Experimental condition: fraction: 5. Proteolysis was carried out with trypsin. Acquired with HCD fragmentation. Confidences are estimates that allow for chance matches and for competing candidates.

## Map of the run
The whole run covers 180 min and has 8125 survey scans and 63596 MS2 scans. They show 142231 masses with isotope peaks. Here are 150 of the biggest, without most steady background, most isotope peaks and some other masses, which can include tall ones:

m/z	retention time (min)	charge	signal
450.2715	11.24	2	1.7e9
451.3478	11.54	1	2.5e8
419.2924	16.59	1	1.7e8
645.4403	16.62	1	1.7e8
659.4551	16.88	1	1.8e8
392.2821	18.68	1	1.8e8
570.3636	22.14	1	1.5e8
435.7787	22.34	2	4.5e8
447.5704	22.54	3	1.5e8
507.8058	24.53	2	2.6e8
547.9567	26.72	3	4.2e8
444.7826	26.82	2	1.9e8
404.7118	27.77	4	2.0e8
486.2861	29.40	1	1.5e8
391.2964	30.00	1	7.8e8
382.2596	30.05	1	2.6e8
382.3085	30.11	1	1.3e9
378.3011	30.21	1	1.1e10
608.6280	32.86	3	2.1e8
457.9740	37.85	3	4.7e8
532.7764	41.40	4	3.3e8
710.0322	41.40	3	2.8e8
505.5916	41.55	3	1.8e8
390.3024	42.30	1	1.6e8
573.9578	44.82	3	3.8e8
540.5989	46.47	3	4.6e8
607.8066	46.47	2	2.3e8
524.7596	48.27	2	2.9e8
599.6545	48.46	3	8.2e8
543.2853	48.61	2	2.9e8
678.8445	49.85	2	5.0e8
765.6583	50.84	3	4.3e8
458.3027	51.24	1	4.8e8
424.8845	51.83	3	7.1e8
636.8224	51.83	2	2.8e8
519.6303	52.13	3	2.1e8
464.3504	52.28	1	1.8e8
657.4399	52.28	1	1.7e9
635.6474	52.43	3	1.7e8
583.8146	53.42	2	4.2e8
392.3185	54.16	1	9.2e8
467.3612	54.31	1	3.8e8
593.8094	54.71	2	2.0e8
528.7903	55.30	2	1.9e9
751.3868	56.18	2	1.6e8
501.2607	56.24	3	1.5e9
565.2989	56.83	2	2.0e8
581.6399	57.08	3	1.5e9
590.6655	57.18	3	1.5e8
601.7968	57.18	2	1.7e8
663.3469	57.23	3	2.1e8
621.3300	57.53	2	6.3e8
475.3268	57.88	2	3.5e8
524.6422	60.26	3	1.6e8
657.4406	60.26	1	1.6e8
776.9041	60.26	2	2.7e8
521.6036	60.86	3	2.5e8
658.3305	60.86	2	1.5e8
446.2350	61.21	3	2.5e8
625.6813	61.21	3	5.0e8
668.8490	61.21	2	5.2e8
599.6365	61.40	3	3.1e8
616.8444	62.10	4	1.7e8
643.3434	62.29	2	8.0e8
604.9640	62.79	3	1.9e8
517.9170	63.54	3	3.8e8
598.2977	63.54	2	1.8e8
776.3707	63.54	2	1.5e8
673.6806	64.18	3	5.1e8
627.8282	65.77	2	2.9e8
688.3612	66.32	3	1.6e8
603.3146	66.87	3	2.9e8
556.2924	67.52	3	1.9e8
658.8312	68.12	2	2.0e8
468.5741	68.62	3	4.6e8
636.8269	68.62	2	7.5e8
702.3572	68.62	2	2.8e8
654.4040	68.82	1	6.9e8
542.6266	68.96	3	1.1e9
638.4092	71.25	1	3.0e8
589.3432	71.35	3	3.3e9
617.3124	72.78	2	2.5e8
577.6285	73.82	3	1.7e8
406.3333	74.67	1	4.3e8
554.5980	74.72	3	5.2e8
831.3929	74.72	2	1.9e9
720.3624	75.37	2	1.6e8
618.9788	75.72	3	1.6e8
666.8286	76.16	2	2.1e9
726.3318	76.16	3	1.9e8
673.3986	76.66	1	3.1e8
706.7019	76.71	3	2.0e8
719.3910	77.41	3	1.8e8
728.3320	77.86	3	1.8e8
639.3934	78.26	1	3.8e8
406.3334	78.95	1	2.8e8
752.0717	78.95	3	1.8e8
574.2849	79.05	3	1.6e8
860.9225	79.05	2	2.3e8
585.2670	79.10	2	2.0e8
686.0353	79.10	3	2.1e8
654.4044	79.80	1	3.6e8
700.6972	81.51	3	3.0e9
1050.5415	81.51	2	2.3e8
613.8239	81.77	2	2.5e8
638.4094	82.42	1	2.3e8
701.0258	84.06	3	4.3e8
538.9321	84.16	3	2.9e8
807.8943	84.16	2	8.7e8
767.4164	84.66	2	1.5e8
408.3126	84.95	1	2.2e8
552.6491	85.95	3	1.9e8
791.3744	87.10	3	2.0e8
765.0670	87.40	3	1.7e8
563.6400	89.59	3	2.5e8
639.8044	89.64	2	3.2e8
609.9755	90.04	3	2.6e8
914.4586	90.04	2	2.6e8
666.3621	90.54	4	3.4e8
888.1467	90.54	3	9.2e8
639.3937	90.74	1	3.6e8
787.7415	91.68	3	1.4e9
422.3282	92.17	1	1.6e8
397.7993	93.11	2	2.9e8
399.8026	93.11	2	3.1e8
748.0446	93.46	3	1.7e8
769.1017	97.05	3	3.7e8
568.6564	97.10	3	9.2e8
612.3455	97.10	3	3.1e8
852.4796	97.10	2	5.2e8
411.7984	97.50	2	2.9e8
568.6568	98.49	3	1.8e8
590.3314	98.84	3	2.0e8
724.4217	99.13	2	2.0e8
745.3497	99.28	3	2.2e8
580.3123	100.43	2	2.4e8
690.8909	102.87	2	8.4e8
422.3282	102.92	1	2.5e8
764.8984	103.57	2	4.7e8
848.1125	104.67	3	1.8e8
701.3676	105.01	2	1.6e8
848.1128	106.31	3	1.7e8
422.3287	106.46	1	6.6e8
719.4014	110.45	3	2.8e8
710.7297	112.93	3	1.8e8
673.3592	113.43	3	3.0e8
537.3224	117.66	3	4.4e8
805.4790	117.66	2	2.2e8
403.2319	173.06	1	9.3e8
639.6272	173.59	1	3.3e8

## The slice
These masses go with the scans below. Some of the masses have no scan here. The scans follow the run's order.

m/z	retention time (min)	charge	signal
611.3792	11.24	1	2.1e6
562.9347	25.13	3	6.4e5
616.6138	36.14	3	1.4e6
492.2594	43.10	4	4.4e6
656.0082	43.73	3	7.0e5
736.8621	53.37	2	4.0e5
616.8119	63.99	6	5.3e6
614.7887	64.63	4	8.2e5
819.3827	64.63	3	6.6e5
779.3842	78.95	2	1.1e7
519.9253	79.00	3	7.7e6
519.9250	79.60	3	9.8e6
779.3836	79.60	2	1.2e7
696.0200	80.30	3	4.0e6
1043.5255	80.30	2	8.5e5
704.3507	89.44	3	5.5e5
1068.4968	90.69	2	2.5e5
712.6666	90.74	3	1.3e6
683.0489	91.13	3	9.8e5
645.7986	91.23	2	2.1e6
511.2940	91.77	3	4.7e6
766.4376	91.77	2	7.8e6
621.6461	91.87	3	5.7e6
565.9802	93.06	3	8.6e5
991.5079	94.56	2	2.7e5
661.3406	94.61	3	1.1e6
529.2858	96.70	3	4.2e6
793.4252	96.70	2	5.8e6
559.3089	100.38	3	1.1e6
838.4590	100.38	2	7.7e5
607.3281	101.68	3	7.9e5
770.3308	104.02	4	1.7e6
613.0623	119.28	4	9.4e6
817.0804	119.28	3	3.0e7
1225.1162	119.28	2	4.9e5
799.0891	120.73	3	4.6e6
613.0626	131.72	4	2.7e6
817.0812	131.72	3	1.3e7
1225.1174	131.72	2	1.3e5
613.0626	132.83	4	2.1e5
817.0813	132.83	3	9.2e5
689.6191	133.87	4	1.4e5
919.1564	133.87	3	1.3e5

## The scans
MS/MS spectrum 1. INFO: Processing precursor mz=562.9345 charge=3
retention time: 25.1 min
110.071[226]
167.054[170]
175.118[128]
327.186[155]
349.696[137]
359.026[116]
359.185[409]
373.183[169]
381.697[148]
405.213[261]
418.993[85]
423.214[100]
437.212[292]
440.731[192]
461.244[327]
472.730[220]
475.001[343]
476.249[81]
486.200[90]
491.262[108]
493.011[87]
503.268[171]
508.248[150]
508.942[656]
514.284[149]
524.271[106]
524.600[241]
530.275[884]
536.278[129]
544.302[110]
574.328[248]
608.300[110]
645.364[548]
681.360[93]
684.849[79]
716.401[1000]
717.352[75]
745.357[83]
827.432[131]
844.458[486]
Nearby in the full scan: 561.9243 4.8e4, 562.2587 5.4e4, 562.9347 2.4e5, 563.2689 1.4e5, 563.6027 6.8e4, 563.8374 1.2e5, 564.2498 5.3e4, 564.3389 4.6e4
Proposed peptide: (tmtpro)-SM(ox)S(ph)HQAAIASQR, probability 0.80; (tmtpro)-S(ph)M(ox)SHQAAIASQR, probability 0.20
Peak annotations for the first candidate: y7 716.401; precursor-H3PO4^3 530.275; y6 645.364; y8 844.458; y4 461.244; b5-H3PO4^2 437.212; y5 574.328; imm. H 110.071; b6-H3PO4^2 472.730; y3-NH3 373.183; b7-H3PO4^2 508.248; y7-H2O^2 349.696; y8-NH3 827.432; y1 175.118; b3-H3PO4 608.300; y9^2 491.262; b5^2 486.200; b4-H3PO4 745.357

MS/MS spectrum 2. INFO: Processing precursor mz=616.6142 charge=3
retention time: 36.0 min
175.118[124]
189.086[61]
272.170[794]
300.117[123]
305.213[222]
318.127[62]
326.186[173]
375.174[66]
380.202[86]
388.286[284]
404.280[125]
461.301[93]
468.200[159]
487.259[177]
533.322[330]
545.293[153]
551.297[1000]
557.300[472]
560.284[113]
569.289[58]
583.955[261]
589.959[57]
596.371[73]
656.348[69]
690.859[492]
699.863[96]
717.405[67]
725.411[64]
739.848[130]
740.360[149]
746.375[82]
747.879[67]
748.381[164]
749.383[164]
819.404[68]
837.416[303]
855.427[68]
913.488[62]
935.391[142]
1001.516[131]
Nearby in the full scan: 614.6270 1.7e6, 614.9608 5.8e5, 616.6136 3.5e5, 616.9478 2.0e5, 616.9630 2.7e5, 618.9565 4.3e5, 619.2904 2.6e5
Proposed peptide: (tmtpro)-VEPSSQS(ph)PGRS(ph)PR, probability 0.75; (tmtpro)-VEPSS(ph)QSPGRS(ph)PR, probability 0.20
Peak annotations for the first candidate: y2 272.170; b2 533.322; precursor-H3PO4^3 583.955; tag ion 305.213; y6-H3PO4^2 326.186; b7-H3PO4 1001.516; b11-H3PO4^2 739.848; b1 404.280; y1 175.118; b10-H3PO4^2 656.348; b4 717.405; y6^2 375.174

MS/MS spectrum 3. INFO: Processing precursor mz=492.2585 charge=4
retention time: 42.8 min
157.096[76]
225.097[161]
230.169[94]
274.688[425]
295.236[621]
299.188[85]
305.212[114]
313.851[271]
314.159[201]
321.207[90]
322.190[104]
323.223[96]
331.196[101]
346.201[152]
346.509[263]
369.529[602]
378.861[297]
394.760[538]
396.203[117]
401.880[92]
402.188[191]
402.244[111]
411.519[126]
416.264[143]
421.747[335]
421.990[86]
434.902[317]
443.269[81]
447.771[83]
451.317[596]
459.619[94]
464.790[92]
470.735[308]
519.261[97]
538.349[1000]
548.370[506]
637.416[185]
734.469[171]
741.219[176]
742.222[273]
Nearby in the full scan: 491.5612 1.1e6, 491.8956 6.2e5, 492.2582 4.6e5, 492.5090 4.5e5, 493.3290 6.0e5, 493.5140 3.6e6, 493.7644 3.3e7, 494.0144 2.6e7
Proposed peptide: (tmtpro)-S(ph)RSRS(ph)PPPVSK(tmtpro), probability 0.50; (tmtpro)-SRS(ph)RS(ph)PPPVSK(tmtpro), probability 0.35; (tmtpro)-S(ph)RS(ph)RSPPPVSK(tmtpro), probability 0.15
Peak annotations for the first candidate: y2 538.349; y1 451.317; b5-H3PO4^2 470.735; y3 637.416; y4 734.469; y5^2 416.264; b7^3 411.519; tag ion 305.212; b6-H3PO4^2 519.261; y6^2 464.790

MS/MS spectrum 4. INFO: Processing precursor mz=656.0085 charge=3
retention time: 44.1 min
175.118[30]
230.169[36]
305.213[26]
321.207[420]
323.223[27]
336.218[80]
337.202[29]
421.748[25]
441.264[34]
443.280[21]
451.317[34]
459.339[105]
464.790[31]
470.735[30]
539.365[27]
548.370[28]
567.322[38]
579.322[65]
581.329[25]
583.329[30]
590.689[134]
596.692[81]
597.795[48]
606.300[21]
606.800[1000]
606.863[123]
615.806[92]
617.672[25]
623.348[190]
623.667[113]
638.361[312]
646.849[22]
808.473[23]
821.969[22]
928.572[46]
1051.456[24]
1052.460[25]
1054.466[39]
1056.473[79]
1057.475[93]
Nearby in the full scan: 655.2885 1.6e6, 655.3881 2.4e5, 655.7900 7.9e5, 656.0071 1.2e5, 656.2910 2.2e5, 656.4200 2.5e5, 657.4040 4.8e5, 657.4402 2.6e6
Proposed peptide: no reliable match

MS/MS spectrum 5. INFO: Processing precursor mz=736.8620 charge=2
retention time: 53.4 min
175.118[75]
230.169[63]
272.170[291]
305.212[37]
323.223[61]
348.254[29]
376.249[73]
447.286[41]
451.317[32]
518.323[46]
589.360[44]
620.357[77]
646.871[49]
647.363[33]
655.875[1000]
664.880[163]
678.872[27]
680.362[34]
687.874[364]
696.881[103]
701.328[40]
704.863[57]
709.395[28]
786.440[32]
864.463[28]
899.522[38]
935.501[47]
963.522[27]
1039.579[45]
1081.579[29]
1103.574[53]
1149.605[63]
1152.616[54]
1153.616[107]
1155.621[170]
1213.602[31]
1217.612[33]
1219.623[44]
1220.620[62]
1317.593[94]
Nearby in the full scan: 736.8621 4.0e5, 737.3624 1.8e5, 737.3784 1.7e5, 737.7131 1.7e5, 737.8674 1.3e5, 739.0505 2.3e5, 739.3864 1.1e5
Proposed peptide: (tmtpro)-AAAAM(ox)NLAS(ph)PR, probability 0.99
Peak annotations: precursor-H3PO4^2 687.874; y2 272.170; y1 175.118; b1 376.249; precursor-CH4SO^2 704.863; b9-H3PO4 1103.574; b3 518.323; b4 589.360; b2 447.286; b7-CH4SO 899.522; tag ion 305.212; b6-CH4SO 786.440; a1 348.254; b7 963.522

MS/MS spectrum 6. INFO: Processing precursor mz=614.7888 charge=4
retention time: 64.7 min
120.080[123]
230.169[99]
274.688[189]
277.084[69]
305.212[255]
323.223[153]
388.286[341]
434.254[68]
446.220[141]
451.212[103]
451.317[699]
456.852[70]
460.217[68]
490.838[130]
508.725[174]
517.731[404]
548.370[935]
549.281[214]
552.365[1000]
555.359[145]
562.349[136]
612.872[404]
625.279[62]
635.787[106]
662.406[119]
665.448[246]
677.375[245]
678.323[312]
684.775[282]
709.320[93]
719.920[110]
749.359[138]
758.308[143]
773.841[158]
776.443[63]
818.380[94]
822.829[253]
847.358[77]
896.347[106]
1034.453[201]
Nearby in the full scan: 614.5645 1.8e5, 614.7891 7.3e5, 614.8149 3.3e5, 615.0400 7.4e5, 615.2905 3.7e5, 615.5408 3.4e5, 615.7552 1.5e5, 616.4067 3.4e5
Proposed peptide: (tmtpro)-S(ph)QHSSGNGNDFEM(ox)ITK(tmtpro), probability 0.55; (tmtpro)-SQHS(ph)SGNGNDFEM(ox)ITK(tmtpro), probability 0.20; (tmtpro)-SQHSS(ph)GNGNDFEM(ox)ITK(tmtpro), probability 0.15
Peak annotations for the first candidate: y2 552.365; y1 451.317; b10^2 684.775; tag ion 305.212; b12^2 822.829; y3 665.448; b12-H3PO4^2 773.841; b11^2 758.308; imm. F 120.080; b10-H3PO4^2 635.787; b13^2 896.347; b11-H3PO4^2 709.320; b13-H3PO4^2 847.358

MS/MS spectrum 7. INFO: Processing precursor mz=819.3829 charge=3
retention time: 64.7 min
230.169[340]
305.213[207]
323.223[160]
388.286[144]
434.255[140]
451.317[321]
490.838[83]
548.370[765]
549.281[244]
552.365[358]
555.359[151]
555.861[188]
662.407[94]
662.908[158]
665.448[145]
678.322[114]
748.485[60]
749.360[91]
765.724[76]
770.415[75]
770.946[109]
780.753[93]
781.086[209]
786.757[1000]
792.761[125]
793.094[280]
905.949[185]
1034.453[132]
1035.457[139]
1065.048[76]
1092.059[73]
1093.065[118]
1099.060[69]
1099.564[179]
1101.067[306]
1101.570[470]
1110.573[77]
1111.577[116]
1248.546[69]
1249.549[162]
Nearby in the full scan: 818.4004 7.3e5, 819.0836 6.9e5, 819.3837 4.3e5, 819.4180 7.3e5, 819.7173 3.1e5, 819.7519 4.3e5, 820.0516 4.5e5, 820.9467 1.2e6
Proposed peptide: (tmtpro)-SQHS(ph)SGNGNDFEM(ox)ITK(tmtpro), probability 0.15; (tmtpro)-SQHSS(ph)GNGNDFEM(ox)ITK(tmtpro), probability 0.10; (tmtpro)-S(ph)QHSSGNGNDFEM(ox)ITK(tmtpro), probability 0.05
Peak annotations for the first candidate: y2 552.365; y1 451.317; tag ion 305.213; y3 665.448; y4-CH4SO 748.485

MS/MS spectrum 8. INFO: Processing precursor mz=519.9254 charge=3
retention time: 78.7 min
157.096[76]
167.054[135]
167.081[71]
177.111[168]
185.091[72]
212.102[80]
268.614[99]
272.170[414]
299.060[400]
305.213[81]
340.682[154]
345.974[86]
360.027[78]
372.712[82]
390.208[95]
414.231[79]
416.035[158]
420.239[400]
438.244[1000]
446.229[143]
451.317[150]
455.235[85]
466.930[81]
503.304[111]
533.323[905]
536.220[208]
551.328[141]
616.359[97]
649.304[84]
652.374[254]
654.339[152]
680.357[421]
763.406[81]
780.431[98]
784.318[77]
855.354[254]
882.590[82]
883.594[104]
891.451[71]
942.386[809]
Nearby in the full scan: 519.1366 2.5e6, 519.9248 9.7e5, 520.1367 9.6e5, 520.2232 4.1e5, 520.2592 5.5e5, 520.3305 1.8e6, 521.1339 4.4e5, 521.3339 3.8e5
Proposed peptide: (tmtpro)-DLM(ox)QTLPS(ph)PR, probability 0.99
Peak annotations: y4-H3PO4 438.244; b2 533.323; b3 680.357; y2 272.170; b1 420.239; y4 536.220; y5-H3PO4 551.328; y4^2 268.614; y7-H3PO4 780.431; b3-CH4SO 616.359; y5 649.304; tag ion 305.213; b5-H2O 891.451

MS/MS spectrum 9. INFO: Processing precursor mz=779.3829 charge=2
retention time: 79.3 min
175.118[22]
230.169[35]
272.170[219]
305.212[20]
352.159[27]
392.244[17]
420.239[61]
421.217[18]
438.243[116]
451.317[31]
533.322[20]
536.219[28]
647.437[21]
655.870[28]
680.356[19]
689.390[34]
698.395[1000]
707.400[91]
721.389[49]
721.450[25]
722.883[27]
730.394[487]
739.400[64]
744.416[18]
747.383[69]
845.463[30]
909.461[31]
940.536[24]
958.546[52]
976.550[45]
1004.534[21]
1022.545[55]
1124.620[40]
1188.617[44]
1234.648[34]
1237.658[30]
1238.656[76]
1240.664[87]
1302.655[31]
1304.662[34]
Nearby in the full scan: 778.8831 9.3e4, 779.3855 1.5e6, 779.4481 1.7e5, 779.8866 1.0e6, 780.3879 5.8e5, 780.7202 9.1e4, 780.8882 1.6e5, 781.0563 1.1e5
Same neutral mass as scan 8, in a different charge state. The peaks in common include that scan's b1, b2, b3, y2 and y4.
Proposed peptide: (tmtpro)-DLM(ox)QTLPS(ph)PR, probability 0.99
Peak annotations: precursor-H3PO4^2 730.394; y2 272.170; y4-H3PO4 438.243; precursor-CH4SO^2 747.383; b1 420.239; b6 1022.545; b6-CH4SO 958.546; b8-H3PO4 1188.617; b5 909.461; b5-CH4SO 845.463; y4 536.219; y1 175.118; b6-H2O 1004.534; b2 533.322; tag ion 305.212; b3 680.356; b4-CH4SO 744.416; a1 392.244

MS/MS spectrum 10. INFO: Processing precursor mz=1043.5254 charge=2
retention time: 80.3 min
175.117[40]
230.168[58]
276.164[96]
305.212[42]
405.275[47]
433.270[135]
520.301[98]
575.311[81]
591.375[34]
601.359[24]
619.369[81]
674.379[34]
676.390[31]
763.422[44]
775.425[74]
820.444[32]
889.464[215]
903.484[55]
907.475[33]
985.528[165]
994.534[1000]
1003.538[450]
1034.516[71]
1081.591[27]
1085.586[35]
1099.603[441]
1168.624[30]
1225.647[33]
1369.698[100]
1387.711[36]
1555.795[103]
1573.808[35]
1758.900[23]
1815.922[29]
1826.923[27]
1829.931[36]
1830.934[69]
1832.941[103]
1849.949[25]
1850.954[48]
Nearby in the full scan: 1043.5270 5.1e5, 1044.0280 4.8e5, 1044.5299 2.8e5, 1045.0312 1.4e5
Proposed peptide: (tmtpro)-QSVGSGS(ph)PVQTVGLETR, probability 0.99
Peak annotations: precursor-H3PO4^2 994.534; y10 1099.603; b7-H3PO4 889.464; y9-NH3 985.528; b1 433.270; y16-H3PO4 1555.795; y14-H3PO4 1369.698; b2 520.301; y2 276.164; y5 575.311; b3 619.369; y7 775.425; precursor-H2O^2 1034.516; y8 903.484; a1 405.275; b5 763.422; tag ion 305.212; y1 175.117; b9-H3PO4 1085.586; a3 591.375; y6 674.379; y12-H3PO4 1225.647; b6 820.444; b4 676.390; y11-H3PO4 1168.624; y10-H2O 1081.591; b3-H2O 601.359

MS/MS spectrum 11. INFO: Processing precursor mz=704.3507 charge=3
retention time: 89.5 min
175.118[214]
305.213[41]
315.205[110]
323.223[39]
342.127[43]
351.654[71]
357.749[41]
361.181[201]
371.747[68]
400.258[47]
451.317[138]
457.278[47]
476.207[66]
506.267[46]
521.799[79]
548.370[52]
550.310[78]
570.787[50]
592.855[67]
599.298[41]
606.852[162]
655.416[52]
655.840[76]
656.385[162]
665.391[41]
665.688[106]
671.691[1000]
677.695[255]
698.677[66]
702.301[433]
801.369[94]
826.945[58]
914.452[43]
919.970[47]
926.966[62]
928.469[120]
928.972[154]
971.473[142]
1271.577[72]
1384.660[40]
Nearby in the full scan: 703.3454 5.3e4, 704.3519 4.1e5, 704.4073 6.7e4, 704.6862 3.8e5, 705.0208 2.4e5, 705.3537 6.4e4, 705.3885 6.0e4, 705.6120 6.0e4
Proposed peptide: (tmtpro)-RVS(ph)LGNEGLVPEDADR, probability 0.95
Peak annotations: precursor-H3PO4^3 671.691; y6 702.301; y1 175.118; y3 361.181; b10-H3PO4^2 656.385; b9-H3PO4^2 606.852; y9 971.473; b3-H3PO4^2 315.205; y7 801.369; b7-H3PO4^2 521.799; b8-H3PO4^2 550.310; b9^2 655.840; y12 1271.577; y6^2 351.654; b4-H3PO4^2 371.747; precursor-NH3^3 698.677; y4 476.207; b13-H3PO4^2 826.945; b7^2 570.787; b5-H3PO4^2 400.258; b15-H3PO4^2 919.970; b6-H3PO4^2 457.278; b6^2 506.267; int. PED 342.127; y8 914.452; tag ion 305.213; b8^2 599.298; y13 1384.660

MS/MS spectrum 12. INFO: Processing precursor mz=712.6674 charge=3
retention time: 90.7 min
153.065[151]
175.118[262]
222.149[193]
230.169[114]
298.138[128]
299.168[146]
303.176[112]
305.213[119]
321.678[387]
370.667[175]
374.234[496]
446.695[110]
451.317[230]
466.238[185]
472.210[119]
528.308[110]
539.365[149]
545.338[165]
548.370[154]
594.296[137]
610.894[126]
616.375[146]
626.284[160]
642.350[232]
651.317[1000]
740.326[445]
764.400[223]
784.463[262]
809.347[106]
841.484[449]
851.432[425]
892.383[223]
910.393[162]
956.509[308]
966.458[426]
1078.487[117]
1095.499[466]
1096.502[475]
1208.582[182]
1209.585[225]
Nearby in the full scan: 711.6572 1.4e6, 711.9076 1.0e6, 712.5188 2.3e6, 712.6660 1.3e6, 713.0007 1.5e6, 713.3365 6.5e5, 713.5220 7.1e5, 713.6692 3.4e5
Proposed peptide: (tmtpro)-S(ph)PGNSTLEDSLGQYQR, probability 0.99
Peak annotations: y5 651.317; y9+i 1096.502; y9 1095.499; b4 740.326; y8 966.458; y7 851.432; y1 175.118; b4-H3PO4 642.350; y10+i 1209.585; y6 764.400; y3 466.238; y10 1208.582; b6-H2O 910.393; b3 626.284; int. LGQ 299.168; y4 594.296; tag ion 305.213; b1 472.210; y2 303.176; b3-H3PO4 528.308; b5-H2O 809.347

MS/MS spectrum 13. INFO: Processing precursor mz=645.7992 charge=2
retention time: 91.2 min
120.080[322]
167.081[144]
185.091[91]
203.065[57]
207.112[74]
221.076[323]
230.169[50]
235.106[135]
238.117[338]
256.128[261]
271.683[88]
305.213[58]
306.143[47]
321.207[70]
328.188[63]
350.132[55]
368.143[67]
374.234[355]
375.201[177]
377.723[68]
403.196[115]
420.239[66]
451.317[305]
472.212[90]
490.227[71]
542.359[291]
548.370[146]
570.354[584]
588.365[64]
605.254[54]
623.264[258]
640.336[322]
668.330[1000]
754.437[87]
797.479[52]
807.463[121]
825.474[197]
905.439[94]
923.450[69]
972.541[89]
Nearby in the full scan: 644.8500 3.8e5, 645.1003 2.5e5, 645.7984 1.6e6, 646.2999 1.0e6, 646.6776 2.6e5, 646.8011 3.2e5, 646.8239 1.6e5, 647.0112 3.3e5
Proposed peptide: (tmtpro)-S(ph)PVPSAFSD, probability 0.99
Peak annotations: b3 668.330; b3-H3PO4 570.354; int. PSA-H2O 238.117; y2 221.076; a3 640.336; imm. F 120.080; int. PSA 256.128; y6 623.264; b6-H3PO4 825.474; int. PS-H2O 167.081; int. FS 235.106; int. PSAF 403.196; b6-H2O 905.439; int. PS 185.091; b1 472.212; b7-H3PO4 972.541; b5-H3PO4 754.437; int. FS-CO 207.112; int. PSAFS 490.227; b6 923.450; y3 368.143; tag ion 305.213; y2-H2O 203.065; y3-H2O 350.132; y6-H2O 605.254; int. SAF 306.143

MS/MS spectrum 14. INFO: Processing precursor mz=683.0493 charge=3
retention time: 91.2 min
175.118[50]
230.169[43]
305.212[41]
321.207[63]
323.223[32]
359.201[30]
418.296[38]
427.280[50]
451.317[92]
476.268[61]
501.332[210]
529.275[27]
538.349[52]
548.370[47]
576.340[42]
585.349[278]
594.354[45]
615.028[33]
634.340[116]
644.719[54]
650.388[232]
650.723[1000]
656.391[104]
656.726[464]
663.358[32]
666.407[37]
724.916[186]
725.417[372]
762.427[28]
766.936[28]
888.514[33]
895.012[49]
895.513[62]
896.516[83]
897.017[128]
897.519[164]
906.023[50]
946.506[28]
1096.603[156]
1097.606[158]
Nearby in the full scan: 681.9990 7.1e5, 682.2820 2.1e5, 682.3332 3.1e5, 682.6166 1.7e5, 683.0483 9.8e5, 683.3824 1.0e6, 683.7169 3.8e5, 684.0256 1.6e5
Proposed peptide: (tmtpro)-LT(ph)PVRPAAASPIVSGAR, probability 0.65
Peak annotations: precursor-H3PO4^3 650.388; b2-H3PO4 501.332; y15^2 724.916; y12+i 1097.606; y12 1096.603; b5^2 476.268; b5-H3PO4^2 427.280; y1 175.118; tag ion 305.212; b1 418.296

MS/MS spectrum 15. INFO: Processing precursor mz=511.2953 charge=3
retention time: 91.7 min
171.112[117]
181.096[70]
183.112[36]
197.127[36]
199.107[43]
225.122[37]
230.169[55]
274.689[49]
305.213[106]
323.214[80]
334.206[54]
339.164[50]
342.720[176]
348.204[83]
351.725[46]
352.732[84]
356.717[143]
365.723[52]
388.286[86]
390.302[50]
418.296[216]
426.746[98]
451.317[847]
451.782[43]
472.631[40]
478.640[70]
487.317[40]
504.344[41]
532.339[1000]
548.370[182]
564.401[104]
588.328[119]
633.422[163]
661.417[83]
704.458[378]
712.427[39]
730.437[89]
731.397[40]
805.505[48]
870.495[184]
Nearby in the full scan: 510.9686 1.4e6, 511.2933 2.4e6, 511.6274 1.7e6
Proposed peptide: (tmtpro)-INPTAS(ph)LK(tmtpro), probability 0.99
Peak annotations: b2 532.339; y1 451.317; y4-H3PO4 704.458; b1 418.296; b6-H3PO4 870.495; y3-H3PO4 633.422; int. PT-CO 171.112; tag ion 305.213; y2 564.401; b4 730.437; y4-H3PO4^2 352.732; int. PT-H2O 181.096; a1 390.302; y5-H3PO4 805.505; y6-H3PO4^2 451.782; int. PT 199.107; a2 504.344; y3 731.397; b4-H2O 712.427

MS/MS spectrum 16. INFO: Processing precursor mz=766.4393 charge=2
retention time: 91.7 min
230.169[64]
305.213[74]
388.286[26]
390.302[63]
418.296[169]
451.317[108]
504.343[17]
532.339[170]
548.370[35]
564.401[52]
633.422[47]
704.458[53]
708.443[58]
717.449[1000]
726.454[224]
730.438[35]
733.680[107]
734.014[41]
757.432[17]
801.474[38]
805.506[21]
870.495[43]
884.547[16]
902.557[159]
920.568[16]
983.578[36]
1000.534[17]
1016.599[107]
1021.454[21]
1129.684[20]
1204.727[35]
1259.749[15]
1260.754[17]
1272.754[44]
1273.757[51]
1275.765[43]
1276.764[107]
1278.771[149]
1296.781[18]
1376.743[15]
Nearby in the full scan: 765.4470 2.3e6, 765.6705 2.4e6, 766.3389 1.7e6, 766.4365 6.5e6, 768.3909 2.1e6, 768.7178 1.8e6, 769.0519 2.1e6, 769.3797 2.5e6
Same neutral mass as scan 15, in a different charge state and at about the same time. Shared peaks include scan 15's b1, b2, b4, y1 and y2.
Proposed peptide: (tmtpro)-INPTAS(ph)LK(tmtpro), probability 0.99
Peak annotations: precursor-H3PO4^2 717.449; b2 532.339; b1 418.296; y6-H3PO4 902.557; y1 451.317; y7-H3PO4 1016.599; tag ion 305.213; a1 390.302; y4-H3PO4 704.458; y2 564.401; y3-H3PO4 633.422; b6-H3PO4 870.495; b5 801.474; b7-H3PO4 983.578; b4 730.438; y5-H3PO4 805.506; a2 504.343; precursor-H2O^2 757.432; y6 1000.534

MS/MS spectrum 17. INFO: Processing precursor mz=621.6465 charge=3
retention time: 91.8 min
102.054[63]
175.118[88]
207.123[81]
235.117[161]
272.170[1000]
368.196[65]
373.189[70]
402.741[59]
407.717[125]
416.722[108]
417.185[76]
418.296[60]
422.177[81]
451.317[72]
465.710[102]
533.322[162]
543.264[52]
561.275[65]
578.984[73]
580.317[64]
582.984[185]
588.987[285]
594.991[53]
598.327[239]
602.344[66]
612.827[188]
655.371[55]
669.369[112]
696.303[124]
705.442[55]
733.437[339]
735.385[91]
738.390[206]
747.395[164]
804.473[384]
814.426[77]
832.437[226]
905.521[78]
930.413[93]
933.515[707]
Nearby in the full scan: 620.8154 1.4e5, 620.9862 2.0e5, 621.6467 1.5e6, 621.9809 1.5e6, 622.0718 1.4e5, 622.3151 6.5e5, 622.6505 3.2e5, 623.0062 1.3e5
Proposed peptide: (tmtpro)-LDSLAEPHGLSS(ph)PR, probability 0.95
Peak annotations: y2 272.170; b6 933.515; b5 804.473; b4 733.437; precursor-H3PO4^3 588.987; y6-H3PO4 598.327; y8-H3PO4 832.437; b9^2 612.827; b12-H3PO4^2 747.395; b2 533.322; int. PH 235.117; y6 696.303; b10^2 669.369; y8-H3PO4^2 416.722; y8^2 465.710; y8 930.413; y7-H3PO4 735.385; y1 175.118; int. PH-CO 207.123; a6 905.521; y7^2 417.185; b3-H2O 602.344; y7-H3PO4^2 368.196; imm. E 102.054; b1 418.296; a4 705.442

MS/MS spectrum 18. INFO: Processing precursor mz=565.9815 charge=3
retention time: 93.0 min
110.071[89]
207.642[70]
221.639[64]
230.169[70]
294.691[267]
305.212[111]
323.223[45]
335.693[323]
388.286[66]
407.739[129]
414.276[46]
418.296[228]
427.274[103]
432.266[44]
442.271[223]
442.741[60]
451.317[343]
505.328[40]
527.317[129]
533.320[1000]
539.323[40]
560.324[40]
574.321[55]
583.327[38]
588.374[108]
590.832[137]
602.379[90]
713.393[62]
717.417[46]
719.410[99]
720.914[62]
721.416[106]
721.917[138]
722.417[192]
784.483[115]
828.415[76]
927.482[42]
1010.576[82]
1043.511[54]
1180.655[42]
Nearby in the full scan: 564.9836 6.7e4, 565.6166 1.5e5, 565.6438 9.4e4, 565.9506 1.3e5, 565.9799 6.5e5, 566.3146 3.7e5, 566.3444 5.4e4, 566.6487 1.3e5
Proposed peptide: (tmtpro)-LPSLS(ph)PEHK(tmtpro), probability 0.98
Peak annotations: precursor-H3PO4^3 533.320; y1 451.317; y2^2 294.691; b1 418.296; y8-H3PO4^2 590.832; y4^2 407.739; b5-H3PO4 784.483; tag ion 305.212; y2 588.374; b3 602.379; imm. H 110.071; b7-H3PO4 1010.576; b8-H3PO4^2 574.321; y3 717.417; y8-H3PO4 1180.655

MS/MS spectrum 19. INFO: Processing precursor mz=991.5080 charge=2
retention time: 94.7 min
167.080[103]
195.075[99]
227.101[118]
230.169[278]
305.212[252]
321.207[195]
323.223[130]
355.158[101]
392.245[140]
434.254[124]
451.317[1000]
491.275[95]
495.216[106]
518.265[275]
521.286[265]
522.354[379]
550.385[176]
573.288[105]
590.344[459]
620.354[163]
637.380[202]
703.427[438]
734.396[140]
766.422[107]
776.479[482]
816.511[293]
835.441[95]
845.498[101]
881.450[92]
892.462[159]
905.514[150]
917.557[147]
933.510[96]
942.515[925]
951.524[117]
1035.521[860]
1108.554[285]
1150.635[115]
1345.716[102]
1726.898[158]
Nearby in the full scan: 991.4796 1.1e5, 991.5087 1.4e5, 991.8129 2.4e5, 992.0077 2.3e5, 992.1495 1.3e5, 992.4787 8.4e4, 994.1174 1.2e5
Proposed peptide: (tmtpro)-SEVNTGFS(ph)PEVK(tmtpro), probability 0.99
Peak annotations: y1 451.317; precursor-H3PO4^2 942.515; y4 776.479; b8-H3PO4 1108.554; b2 521.286; tag ion 305.212; y2 550.385; b3 620.354; b6 892.462; b4 734.396; b1 392.245; int. PE 227.101; y8-H3PO4 1150.635; y5-H3PO4 845.498; b5 835.441

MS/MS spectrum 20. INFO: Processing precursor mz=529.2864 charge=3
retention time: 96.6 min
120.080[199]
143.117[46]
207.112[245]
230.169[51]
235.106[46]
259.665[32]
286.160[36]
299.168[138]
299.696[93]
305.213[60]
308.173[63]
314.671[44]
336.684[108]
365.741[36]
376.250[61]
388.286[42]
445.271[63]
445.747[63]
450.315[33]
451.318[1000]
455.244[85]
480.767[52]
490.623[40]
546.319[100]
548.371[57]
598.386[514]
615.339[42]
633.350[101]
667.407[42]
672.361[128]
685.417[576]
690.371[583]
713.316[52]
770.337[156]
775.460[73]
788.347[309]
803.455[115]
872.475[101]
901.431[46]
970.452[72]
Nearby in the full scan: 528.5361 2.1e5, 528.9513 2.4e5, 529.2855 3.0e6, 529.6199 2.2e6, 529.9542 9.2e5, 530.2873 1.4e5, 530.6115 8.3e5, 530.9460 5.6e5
Proposed peptide: (tmtpro)-AS(ph)TSGLSFK(tmtpro), probability 0.90; (tmtpro)-AST(ph)SGLSFK(tmtpro), probability 0.10
Peak annotations for the first candidate: y1 451.318; b5-H3PO4 690.371; y3 685.417; y2 598.386; b5 788.347; int. SF-CO 207.112; imm. F 120.080; b5-H2O 770.337; b6-H3PO4 803.455; b4-H3PO4 633.350; b3-H3PO4 546.319; y2^2 299.696; b7-H2O 970.452; b2-H3PO4 445.271; b1 376.250; tag ion 305.213; b4-H2O 713.316; int. SF 235.106; b6 901.431; y3-H2O 667.407

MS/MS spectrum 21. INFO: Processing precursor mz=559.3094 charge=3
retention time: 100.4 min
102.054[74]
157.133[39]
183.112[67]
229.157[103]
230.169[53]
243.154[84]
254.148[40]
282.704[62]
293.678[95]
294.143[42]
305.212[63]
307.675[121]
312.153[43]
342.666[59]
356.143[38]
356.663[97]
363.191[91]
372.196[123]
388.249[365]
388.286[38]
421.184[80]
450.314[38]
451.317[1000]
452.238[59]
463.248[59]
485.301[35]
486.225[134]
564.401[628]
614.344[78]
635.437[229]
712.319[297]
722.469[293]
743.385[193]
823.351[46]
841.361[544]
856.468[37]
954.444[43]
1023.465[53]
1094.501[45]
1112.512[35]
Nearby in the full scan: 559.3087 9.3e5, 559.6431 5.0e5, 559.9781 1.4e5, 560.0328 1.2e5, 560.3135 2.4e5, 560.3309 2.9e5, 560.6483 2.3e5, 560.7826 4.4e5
Proposed peptide: (tmtpro)-T(ph)PEELSAIK(tmtpro), probability 0.99
Peak annotations: y1 451.317; y2 564.401; b4 841.361; b3 712.319; y4 722.469; y3 635.437; b4-H3PO4 743.385; b1 486.225; b3-H3PO4 614.344; imm. E 102.054; tag ion 305.212; y2^2 282.704; b6-H2O 1023.465; b4-H2O 823.351; b7-H2O 1094.501; b5 954.444; int. PEE 356.143; b5-H3PO4 856.468; b2-H3PO4 485.301; b7 1112.512

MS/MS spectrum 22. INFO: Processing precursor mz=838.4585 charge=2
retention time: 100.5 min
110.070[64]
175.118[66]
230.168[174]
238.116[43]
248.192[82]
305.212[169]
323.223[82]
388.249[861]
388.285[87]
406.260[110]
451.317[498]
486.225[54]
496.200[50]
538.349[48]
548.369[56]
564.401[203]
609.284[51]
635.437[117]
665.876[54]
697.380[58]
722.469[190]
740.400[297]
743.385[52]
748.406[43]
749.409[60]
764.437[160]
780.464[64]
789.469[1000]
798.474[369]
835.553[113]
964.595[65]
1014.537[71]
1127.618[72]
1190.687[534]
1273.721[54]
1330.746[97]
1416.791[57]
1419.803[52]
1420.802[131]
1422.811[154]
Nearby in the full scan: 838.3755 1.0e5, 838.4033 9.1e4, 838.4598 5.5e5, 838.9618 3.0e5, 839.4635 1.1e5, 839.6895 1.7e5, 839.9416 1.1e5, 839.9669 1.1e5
Same neutral mass as scan 21, in a different charge state and at about the same time. Recurring here: scan 21's b1, y1, y2, y3 and y4.
Proposed peptide: (tmtpro)-T(ph)PEELSAIK(tmtpro), probability 0.99
Peak annotations: precursor-H3PO4^2 789.469; y8 1190.687; y1 451.317; y2 564.401; y4 722.469; tag ion 305.212; y3 635.437; y5 835.553; b8-H3PO4 1127.618; b7-H3PO4 1014.537; y6 964.595; b1 486.225; b4-H3PO4 743.385

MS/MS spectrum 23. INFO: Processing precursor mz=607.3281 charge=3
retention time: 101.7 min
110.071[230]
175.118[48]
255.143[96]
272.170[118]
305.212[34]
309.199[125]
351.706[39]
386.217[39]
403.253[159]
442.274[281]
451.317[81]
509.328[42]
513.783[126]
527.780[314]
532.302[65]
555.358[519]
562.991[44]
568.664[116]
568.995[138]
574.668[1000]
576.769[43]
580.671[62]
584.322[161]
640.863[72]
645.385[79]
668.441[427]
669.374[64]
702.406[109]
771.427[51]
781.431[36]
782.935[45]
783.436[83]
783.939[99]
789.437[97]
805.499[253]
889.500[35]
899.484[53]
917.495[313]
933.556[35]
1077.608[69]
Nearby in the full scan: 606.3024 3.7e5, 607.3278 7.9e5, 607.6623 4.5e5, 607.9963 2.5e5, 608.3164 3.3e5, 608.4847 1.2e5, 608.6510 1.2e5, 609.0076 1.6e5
Proposed peptide: (tmtpro)-S(ph)ASLGSQHLLGLPR, probability 0.70; (tmtpro)-SAS(ph)LGSQHLLGLPR, probability 0.25
Peak annotations for the first candidate: precursor-H3PO4^3 574.668; y5 555.358; y6 668.441; b8-H3PO4^2 527.780; b7-H3PO4 917.495; y4 442.274; y7 805.499; imm. H 110.071; b9-H3PO4^2 584.322; y7^2 403.253; y2 272.170; b5-H3PO4 702.406; b6-H3PO4 789.437; y2-NH3 255.143; b4-H3PO4 645.385; b10-H3PO4^2 640.863; y10 1077.608; b3-H3PO4 532.302; b11-H3PO4^2 669.374; y1 175.118; b8^2 576.769; y8 933.556; tag ion 305.212

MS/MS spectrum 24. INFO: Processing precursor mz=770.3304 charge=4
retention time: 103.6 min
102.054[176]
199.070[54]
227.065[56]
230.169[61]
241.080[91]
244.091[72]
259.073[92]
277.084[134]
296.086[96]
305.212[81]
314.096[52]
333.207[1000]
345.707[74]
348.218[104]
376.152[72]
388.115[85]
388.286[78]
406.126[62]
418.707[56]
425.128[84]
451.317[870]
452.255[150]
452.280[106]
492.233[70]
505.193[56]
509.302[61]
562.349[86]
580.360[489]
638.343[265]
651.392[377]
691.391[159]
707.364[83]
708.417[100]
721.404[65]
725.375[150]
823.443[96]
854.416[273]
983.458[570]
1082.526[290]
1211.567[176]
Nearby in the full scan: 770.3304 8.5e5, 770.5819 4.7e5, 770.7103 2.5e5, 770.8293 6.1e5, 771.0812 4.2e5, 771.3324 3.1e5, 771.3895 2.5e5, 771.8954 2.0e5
Proposed peptide: (tmtpro)-FGESEEVEM(ox)EVES(ph)DEEDQEK(tmtpro), probability 0.99
Peak annotations: y1 451.317; b6 983.458; y2 580.360; b7 1082.526; b5 854.416; b3 638.343; b8 1211.567; imm. E 102.054; y3-NH3 691.391; b4 725.375; int. EM(ox) 277.084; b1 452.280; y3 708.417; y4 823.443; int. EM(ox)-H2O 259.073; y2-H2O 562.349; int. EM(ox)E-H2O 388.115; b4-H2O 707.364; tag ion 305.212; y3-H2O^2 345.707; int. VEM(ox) 376.152; int. DQ 244.091; int. EM(ox)E 406.126; b2 509.302; int. EVEM(ox) 505.193

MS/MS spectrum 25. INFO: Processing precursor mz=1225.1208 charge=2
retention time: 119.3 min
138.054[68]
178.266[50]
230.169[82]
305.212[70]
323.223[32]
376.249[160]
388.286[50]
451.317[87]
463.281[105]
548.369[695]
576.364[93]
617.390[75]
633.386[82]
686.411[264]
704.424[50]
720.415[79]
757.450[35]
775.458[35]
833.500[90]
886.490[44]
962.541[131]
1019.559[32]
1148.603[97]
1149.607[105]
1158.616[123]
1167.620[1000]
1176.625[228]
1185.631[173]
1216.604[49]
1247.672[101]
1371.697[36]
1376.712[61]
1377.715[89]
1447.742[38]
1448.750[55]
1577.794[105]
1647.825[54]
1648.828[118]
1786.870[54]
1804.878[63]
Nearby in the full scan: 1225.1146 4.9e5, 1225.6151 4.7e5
Proposed peptide: (tmtpro)-ASLGSLEGEVEAEASS(ph)PK(tmtpro), probability 0.98
Peak annotations: y2 548.369; b1 376.249; b7 962.541; b2 463.281; b9+i 1149.607; b10 1247.672; b9 1148.603; b3 576.364; b6 833.500; b11+i 1377.715; y1 451.317; b4 633.386; b5 720.415; y3-H3PO4 617.390; tag ion 305.212; b11 1376.712; b12+i 1448.750; b14 1647.825; y4-H3PO4 704.424; precursor-NH3^2 1216.604; b12 1447.742; y5-H3PO4 775.458; b8 1019.559

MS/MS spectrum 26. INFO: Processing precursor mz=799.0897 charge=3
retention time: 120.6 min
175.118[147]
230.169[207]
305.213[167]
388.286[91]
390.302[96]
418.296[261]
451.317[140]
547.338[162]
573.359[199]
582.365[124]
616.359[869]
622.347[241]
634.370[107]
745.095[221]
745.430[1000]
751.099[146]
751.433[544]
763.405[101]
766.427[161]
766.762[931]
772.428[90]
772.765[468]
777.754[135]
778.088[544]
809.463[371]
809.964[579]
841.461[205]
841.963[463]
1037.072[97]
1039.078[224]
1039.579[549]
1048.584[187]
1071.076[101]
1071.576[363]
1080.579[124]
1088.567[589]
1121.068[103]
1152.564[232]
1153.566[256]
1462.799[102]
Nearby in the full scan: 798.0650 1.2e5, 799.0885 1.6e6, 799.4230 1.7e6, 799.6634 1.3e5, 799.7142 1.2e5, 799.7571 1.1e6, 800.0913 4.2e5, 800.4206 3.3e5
Proposed peptide: (tmtpro)-LES(ph)PK(tmtpro)PVESFASM(ox)LR, probability 0.75
Peak annotations: b3-H3PO4 616.359; y10-CH4SO 1088.567; y12-CH4SO^2+i 809.964; y12-CH4SO^2 809.463; b1 418.296; y10+i 1153.566; b5^2 622.347; y10 1152.564; y12^2 841.461; b5-H3PO4^2 573.359; tag ion 305.213; b2 547.338; precursor-H3PO4^3 766.427; y1 175.118; precursor-CH4SO^3 777.754; y7-CH4SO 763.405; a1 390.302

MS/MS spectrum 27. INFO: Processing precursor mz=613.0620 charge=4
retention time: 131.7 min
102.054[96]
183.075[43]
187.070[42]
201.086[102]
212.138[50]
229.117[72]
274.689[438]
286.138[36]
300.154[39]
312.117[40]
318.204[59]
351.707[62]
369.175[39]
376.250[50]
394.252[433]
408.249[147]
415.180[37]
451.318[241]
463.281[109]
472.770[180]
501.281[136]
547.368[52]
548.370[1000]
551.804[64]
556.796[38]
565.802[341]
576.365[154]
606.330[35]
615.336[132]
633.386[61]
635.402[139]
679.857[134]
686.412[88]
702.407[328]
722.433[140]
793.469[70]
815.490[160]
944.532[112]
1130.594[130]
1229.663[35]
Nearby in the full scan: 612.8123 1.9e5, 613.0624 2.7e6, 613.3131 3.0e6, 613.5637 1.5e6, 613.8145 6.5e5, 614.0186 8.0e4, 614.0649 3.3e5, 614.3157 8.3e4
The same neutral mass as scan 25, at another charge, but 12 min later. A modification may sit on another residue here, which would move the fragments between the two sites. The peaks in common include scan 25's b1, b2, b3, b4, y1 and y2.
Proposed peptide: (tmtpro)-ASLGS(ph)LEGEVEAEASSPK(tmtpro), probability 0.99
Peak annotations: y2 548.370; y2^2 274.689; b5-H3PO4 702.407; y1 451.318; b6-H3PO4 815.490; b3 576.365; y4 722.433; y3 635.402; b9-H3PO4 1130.594; b7-H3PO4 944.532; b2 463.281; int. EA 201.086; imm. E 102.054; int. EV 229.117; y5 793.469; b4 633.386; y3^2 318.204; b1 376.250; int. EA-H2O 183.075; int. EG 187.070; int. LEG 300.154; int. EGEV 415.180; int. GEV 286.138; b10-H3PO4 1229.663

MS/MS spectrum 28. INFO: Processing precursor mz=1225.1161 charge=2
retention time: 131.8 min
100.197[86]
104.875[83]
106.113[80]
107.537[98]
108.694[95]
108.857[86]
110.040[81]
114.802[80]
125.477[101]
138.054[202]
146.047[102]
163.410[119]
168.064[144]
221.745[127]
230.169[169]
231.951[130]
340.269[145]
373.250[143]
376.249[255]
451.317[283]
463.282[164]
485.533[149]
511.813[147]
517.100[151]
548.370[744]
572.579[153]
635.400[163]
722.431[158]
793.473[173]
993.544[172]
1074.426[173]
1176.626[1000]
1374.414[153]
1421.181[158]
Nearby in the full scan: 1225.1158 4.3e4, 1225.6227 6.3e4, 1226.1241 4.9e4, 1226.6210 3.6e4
The same neutral mass as scan 27, in a different charge state and at about the same time. Shared peaks include scan 27's b1, b2, y1, y2, y3, y4 and y5.
Proposed peptide: (tmtpro)-ASLGS(ph)LEGEVEAEASSPK(tmtpro), probability 0.90
Peak annotations: y2 548.370; y1 451.317; b1 376.249; y5 793.473; y7 993.544; b2 463.282; y3 635.400; y4 722.431

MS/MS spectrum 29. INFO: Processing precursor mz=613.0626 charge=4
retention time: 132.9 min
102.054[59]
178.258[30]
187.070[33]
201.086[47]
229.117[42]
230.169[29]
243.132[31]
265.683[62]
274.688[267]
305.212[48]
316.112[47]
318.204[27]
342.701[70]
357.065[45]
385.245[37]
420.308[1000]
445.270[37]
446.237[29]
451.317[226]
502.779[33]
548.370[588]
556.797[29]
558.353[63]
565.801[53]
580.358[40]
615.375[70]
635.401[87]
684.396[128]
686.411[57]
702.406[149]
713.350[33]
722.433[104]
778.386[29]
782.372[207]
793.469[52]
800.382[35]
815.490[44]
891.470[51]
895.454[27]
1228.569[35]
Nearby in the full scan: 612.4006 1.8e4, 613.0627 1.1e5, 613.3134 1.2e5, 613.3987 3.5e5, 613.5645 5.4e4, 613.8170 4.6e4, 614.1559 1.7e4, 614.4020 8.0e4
The same precursor as scan 27. A modification may sit on another residue here, which would move the fragments between the two sites. Shared peaks include that scan's y1, y2, y2^2, y3, y3^2, y4 and y5.
Proposed peptide: (tmtpro)-AS(ph)LGSLEGEVEAEASSPK(tmtpro), probability 0.95
Peak annotations: y2 548.370; y2^2 274.688; y1 451.317; b5-H2O 782.372; b5-H3PO4 702.406; y4 722.433; y3 635.401; b4-H3PO4 615.375; b3-H3PO4 558.353; imm. E 102.054; y5 793.469; tag ion 305.212; int. EA 201.086; int. EGE 316.112; b6-H3PO4 815.490; int. EV 229.117; b2-H3PO4 445.270; b9 1228.569; b5 800.382; int. EG 187.070; b4 713.350; int. LE 243.132; y3^2 318.204; b6-H2O 895.454

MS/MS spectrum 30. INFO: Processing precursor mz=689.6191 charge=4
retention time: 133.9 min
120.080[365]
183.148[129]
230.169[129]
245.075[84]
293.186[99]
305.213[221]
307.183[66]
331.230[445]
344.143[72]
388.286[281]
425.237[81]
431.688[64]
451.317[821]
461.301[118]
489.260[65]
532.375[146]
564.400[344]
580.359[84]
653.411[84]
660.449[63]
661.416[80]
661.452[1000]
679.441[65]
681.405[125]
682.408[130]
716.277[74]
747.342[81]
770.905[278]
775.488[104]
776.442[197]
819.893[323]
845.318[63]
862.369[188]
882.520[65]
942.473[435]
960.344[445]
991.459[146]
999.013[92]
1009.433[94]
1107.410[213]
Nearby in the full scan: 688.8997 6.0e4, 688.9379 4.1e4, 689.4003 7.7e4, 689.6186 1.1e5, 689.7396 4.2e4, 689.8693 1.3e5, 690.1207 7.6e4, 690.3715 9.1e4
Proposed peptide: (tmtpro)-S(ph)DEEDFVK(tmtpro)VEDLPLK(tmtpro), probability 0.95
Peak annotations: y3 661.452; y1 451.317; y3^2 331.230; b5 960.344; b11-H3PO4^2 942.473; imm. F 120.080; y2 564.400; b8^2 819.893; b8-H3PO4^2 770.905; tag ion 305.213; b6 1107.410; int. K(tmtpro)VED 776.442; b5-H3PO4 862.369; int. VK(tmtpro) 532.375; b11^2 991.459; y8^2 775.488; b6-H3PO4 1009.433; b12-H3PO4^2 999.013; int. DE 245.075; b4-H3PO4 747.342; int. K(tmtpro)VE 661.416; b3 716.277; int. VED 344.143; b2-H3PO4 489.260; int. FVK(tmtpro) 679.441; b4 845.318

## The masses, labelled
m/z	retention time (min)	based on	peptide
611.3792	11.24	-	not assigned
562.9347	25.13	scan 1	(tmtpro)-SM(ox)S(ph)HQAAIASQR (site uncertain)
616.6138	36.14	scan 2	(tmtpro)-VEPSSQS(ph)PGRS(ph)PR (site uncertain)
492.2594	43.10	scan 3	(tmtpro)-S(ph)RSRS(ph)PPPVSK(tmtpro) (site uncertain)
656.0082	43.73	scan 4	not assigned
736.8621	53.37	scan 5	(tmtpro)-AAAAM(ox)NLAS(ph)PR
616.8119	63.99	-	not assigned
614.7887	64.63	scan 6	(tmtpro)-S(ph)QHSSGNGNDFEM(ox)ITK(tmtpro) (site uncertain)
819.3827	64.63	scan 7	(tmtpro)-SQHS(ph)SGNGNDFEM(ox)ITK(tmtpro) (only a guess)
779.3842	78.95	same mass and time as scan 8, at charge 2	(tmtpro)-DLM(ox)QTLPS(ph)PR
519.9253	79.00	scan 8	(tmtpro)-DLM(ox)QTLPS(ph)PR
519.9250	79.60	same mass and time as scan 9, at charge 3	(tmtpro)-DLM(ox)QTLPS(ph)PR
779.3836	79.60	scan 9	(tmtpro)-DLM(ox)QTLPS(ph)PR
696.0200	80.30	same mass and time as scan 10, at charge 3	(tmtpro)-QSVGSGS(ph)PVQTVGLETR
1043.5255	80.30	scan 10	(tmtpro)-QSVGSGS(ph)PVQTVGLETR
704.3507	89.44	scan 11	(tmtpro)-RVS(ph)LGNEGLVPEDADR
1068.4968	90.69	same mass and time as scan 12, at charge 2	(tmtpro)-S(ph)PGNSTLEDSLGQYQR
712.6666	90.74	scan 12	(tmtpro)-S(ph)PGNSTLEDSLGQYQR
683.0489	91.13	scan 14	(tmtpro)-LT(ph)PVRPAAASPIVSGAR (uncertain)
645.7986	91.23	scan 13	(tmtpro)-S(ph)PVPSAFSD
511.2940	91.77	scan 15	(tmtpro)-INPTAS(ph)LK(tmtpro)
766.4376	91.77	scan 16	(tmtpro)-INPTAS(ph)LK(tmtpro)
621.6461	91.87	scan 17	(tmtpro)-LDSLAEPHGLSS(ph)PR
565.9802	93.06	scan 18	(tmtpro)-LPSLS(ph)PEHK(tmtpro)
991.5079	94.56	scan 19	(tmtpro)-SEVNTGFS(ph)PEVK(tmtpro)
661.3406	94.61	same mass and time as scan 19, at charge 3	(tmtpro)-SEVNTGFS(ph)PEVK(tmtpro)
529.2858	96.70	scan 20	(tmtpro)-AS(ph)TSGLSFK(tmtpro) (site uncertain)
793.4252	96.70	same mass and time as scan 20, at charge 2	(tmtpro)-AS(ph)TSGLSFK(tmtpro) (site uncertain)
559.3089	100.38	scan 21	(tmtpro)-T(ph)PEELSAIK(tmtpro)
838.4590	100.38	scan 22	(tmtpro)-T(ph)PEELSAIK(tmtpro)
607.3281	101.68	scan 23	(tmtpro)-S(ph)ASLGSQHLLGLPR (site uncertain)
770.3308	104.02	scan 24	(tmtpro)-FGESEEVEM(ox)EVES(ph)DEEDQEK(tmtpro)
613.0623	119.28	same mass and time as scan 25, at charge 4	(tmtpro)-ASLGSLEGEVEAEASS(ph)PK(tmtpro)
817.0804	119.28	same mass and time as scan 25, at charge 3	(tmtpro)-ASLGSLEGEVEAEASS(ph)PK(tmtpro)
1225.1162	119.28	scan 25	(tmtpro)-ASLGSLEGEVEAEASS(ph)PK(tmtpro)
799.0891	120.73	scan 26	(tmtpro)-LES(ph)PK(tmtpro)PVESFASM(ox)LR (uncertain)
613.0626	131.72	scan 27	(tmtpro)-ASLGS(ph)LEGEVEAEASSPK(tmtpro)
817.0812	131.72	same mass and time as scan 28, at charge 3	(tmtpro)-ASLGS(ph)LEGEVEAEASSPK(tmtpro)
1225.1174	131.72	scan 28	(tmtpro)-ASLGS(ph)LEGEVEAEASSPK(tmtpro)
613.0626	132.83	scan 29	(tmtpro)-AS(ph)LGSLEGEVEAEASSPK(tmtpro)
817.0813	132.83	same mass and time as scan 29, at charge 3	(tmtpro)-AS(ph)LGSLEGEVEAEASSPK(tmtpro)
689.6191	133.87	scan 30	(tmtpro)-S(ph)DEEDFVK(tmtpro)VEDLPLK(tmtpro)
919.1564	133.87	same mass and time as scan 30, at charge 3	(tmtpro)-S(ph)DEEDFVK(tmtpro)VEDLPLK(tmtpro)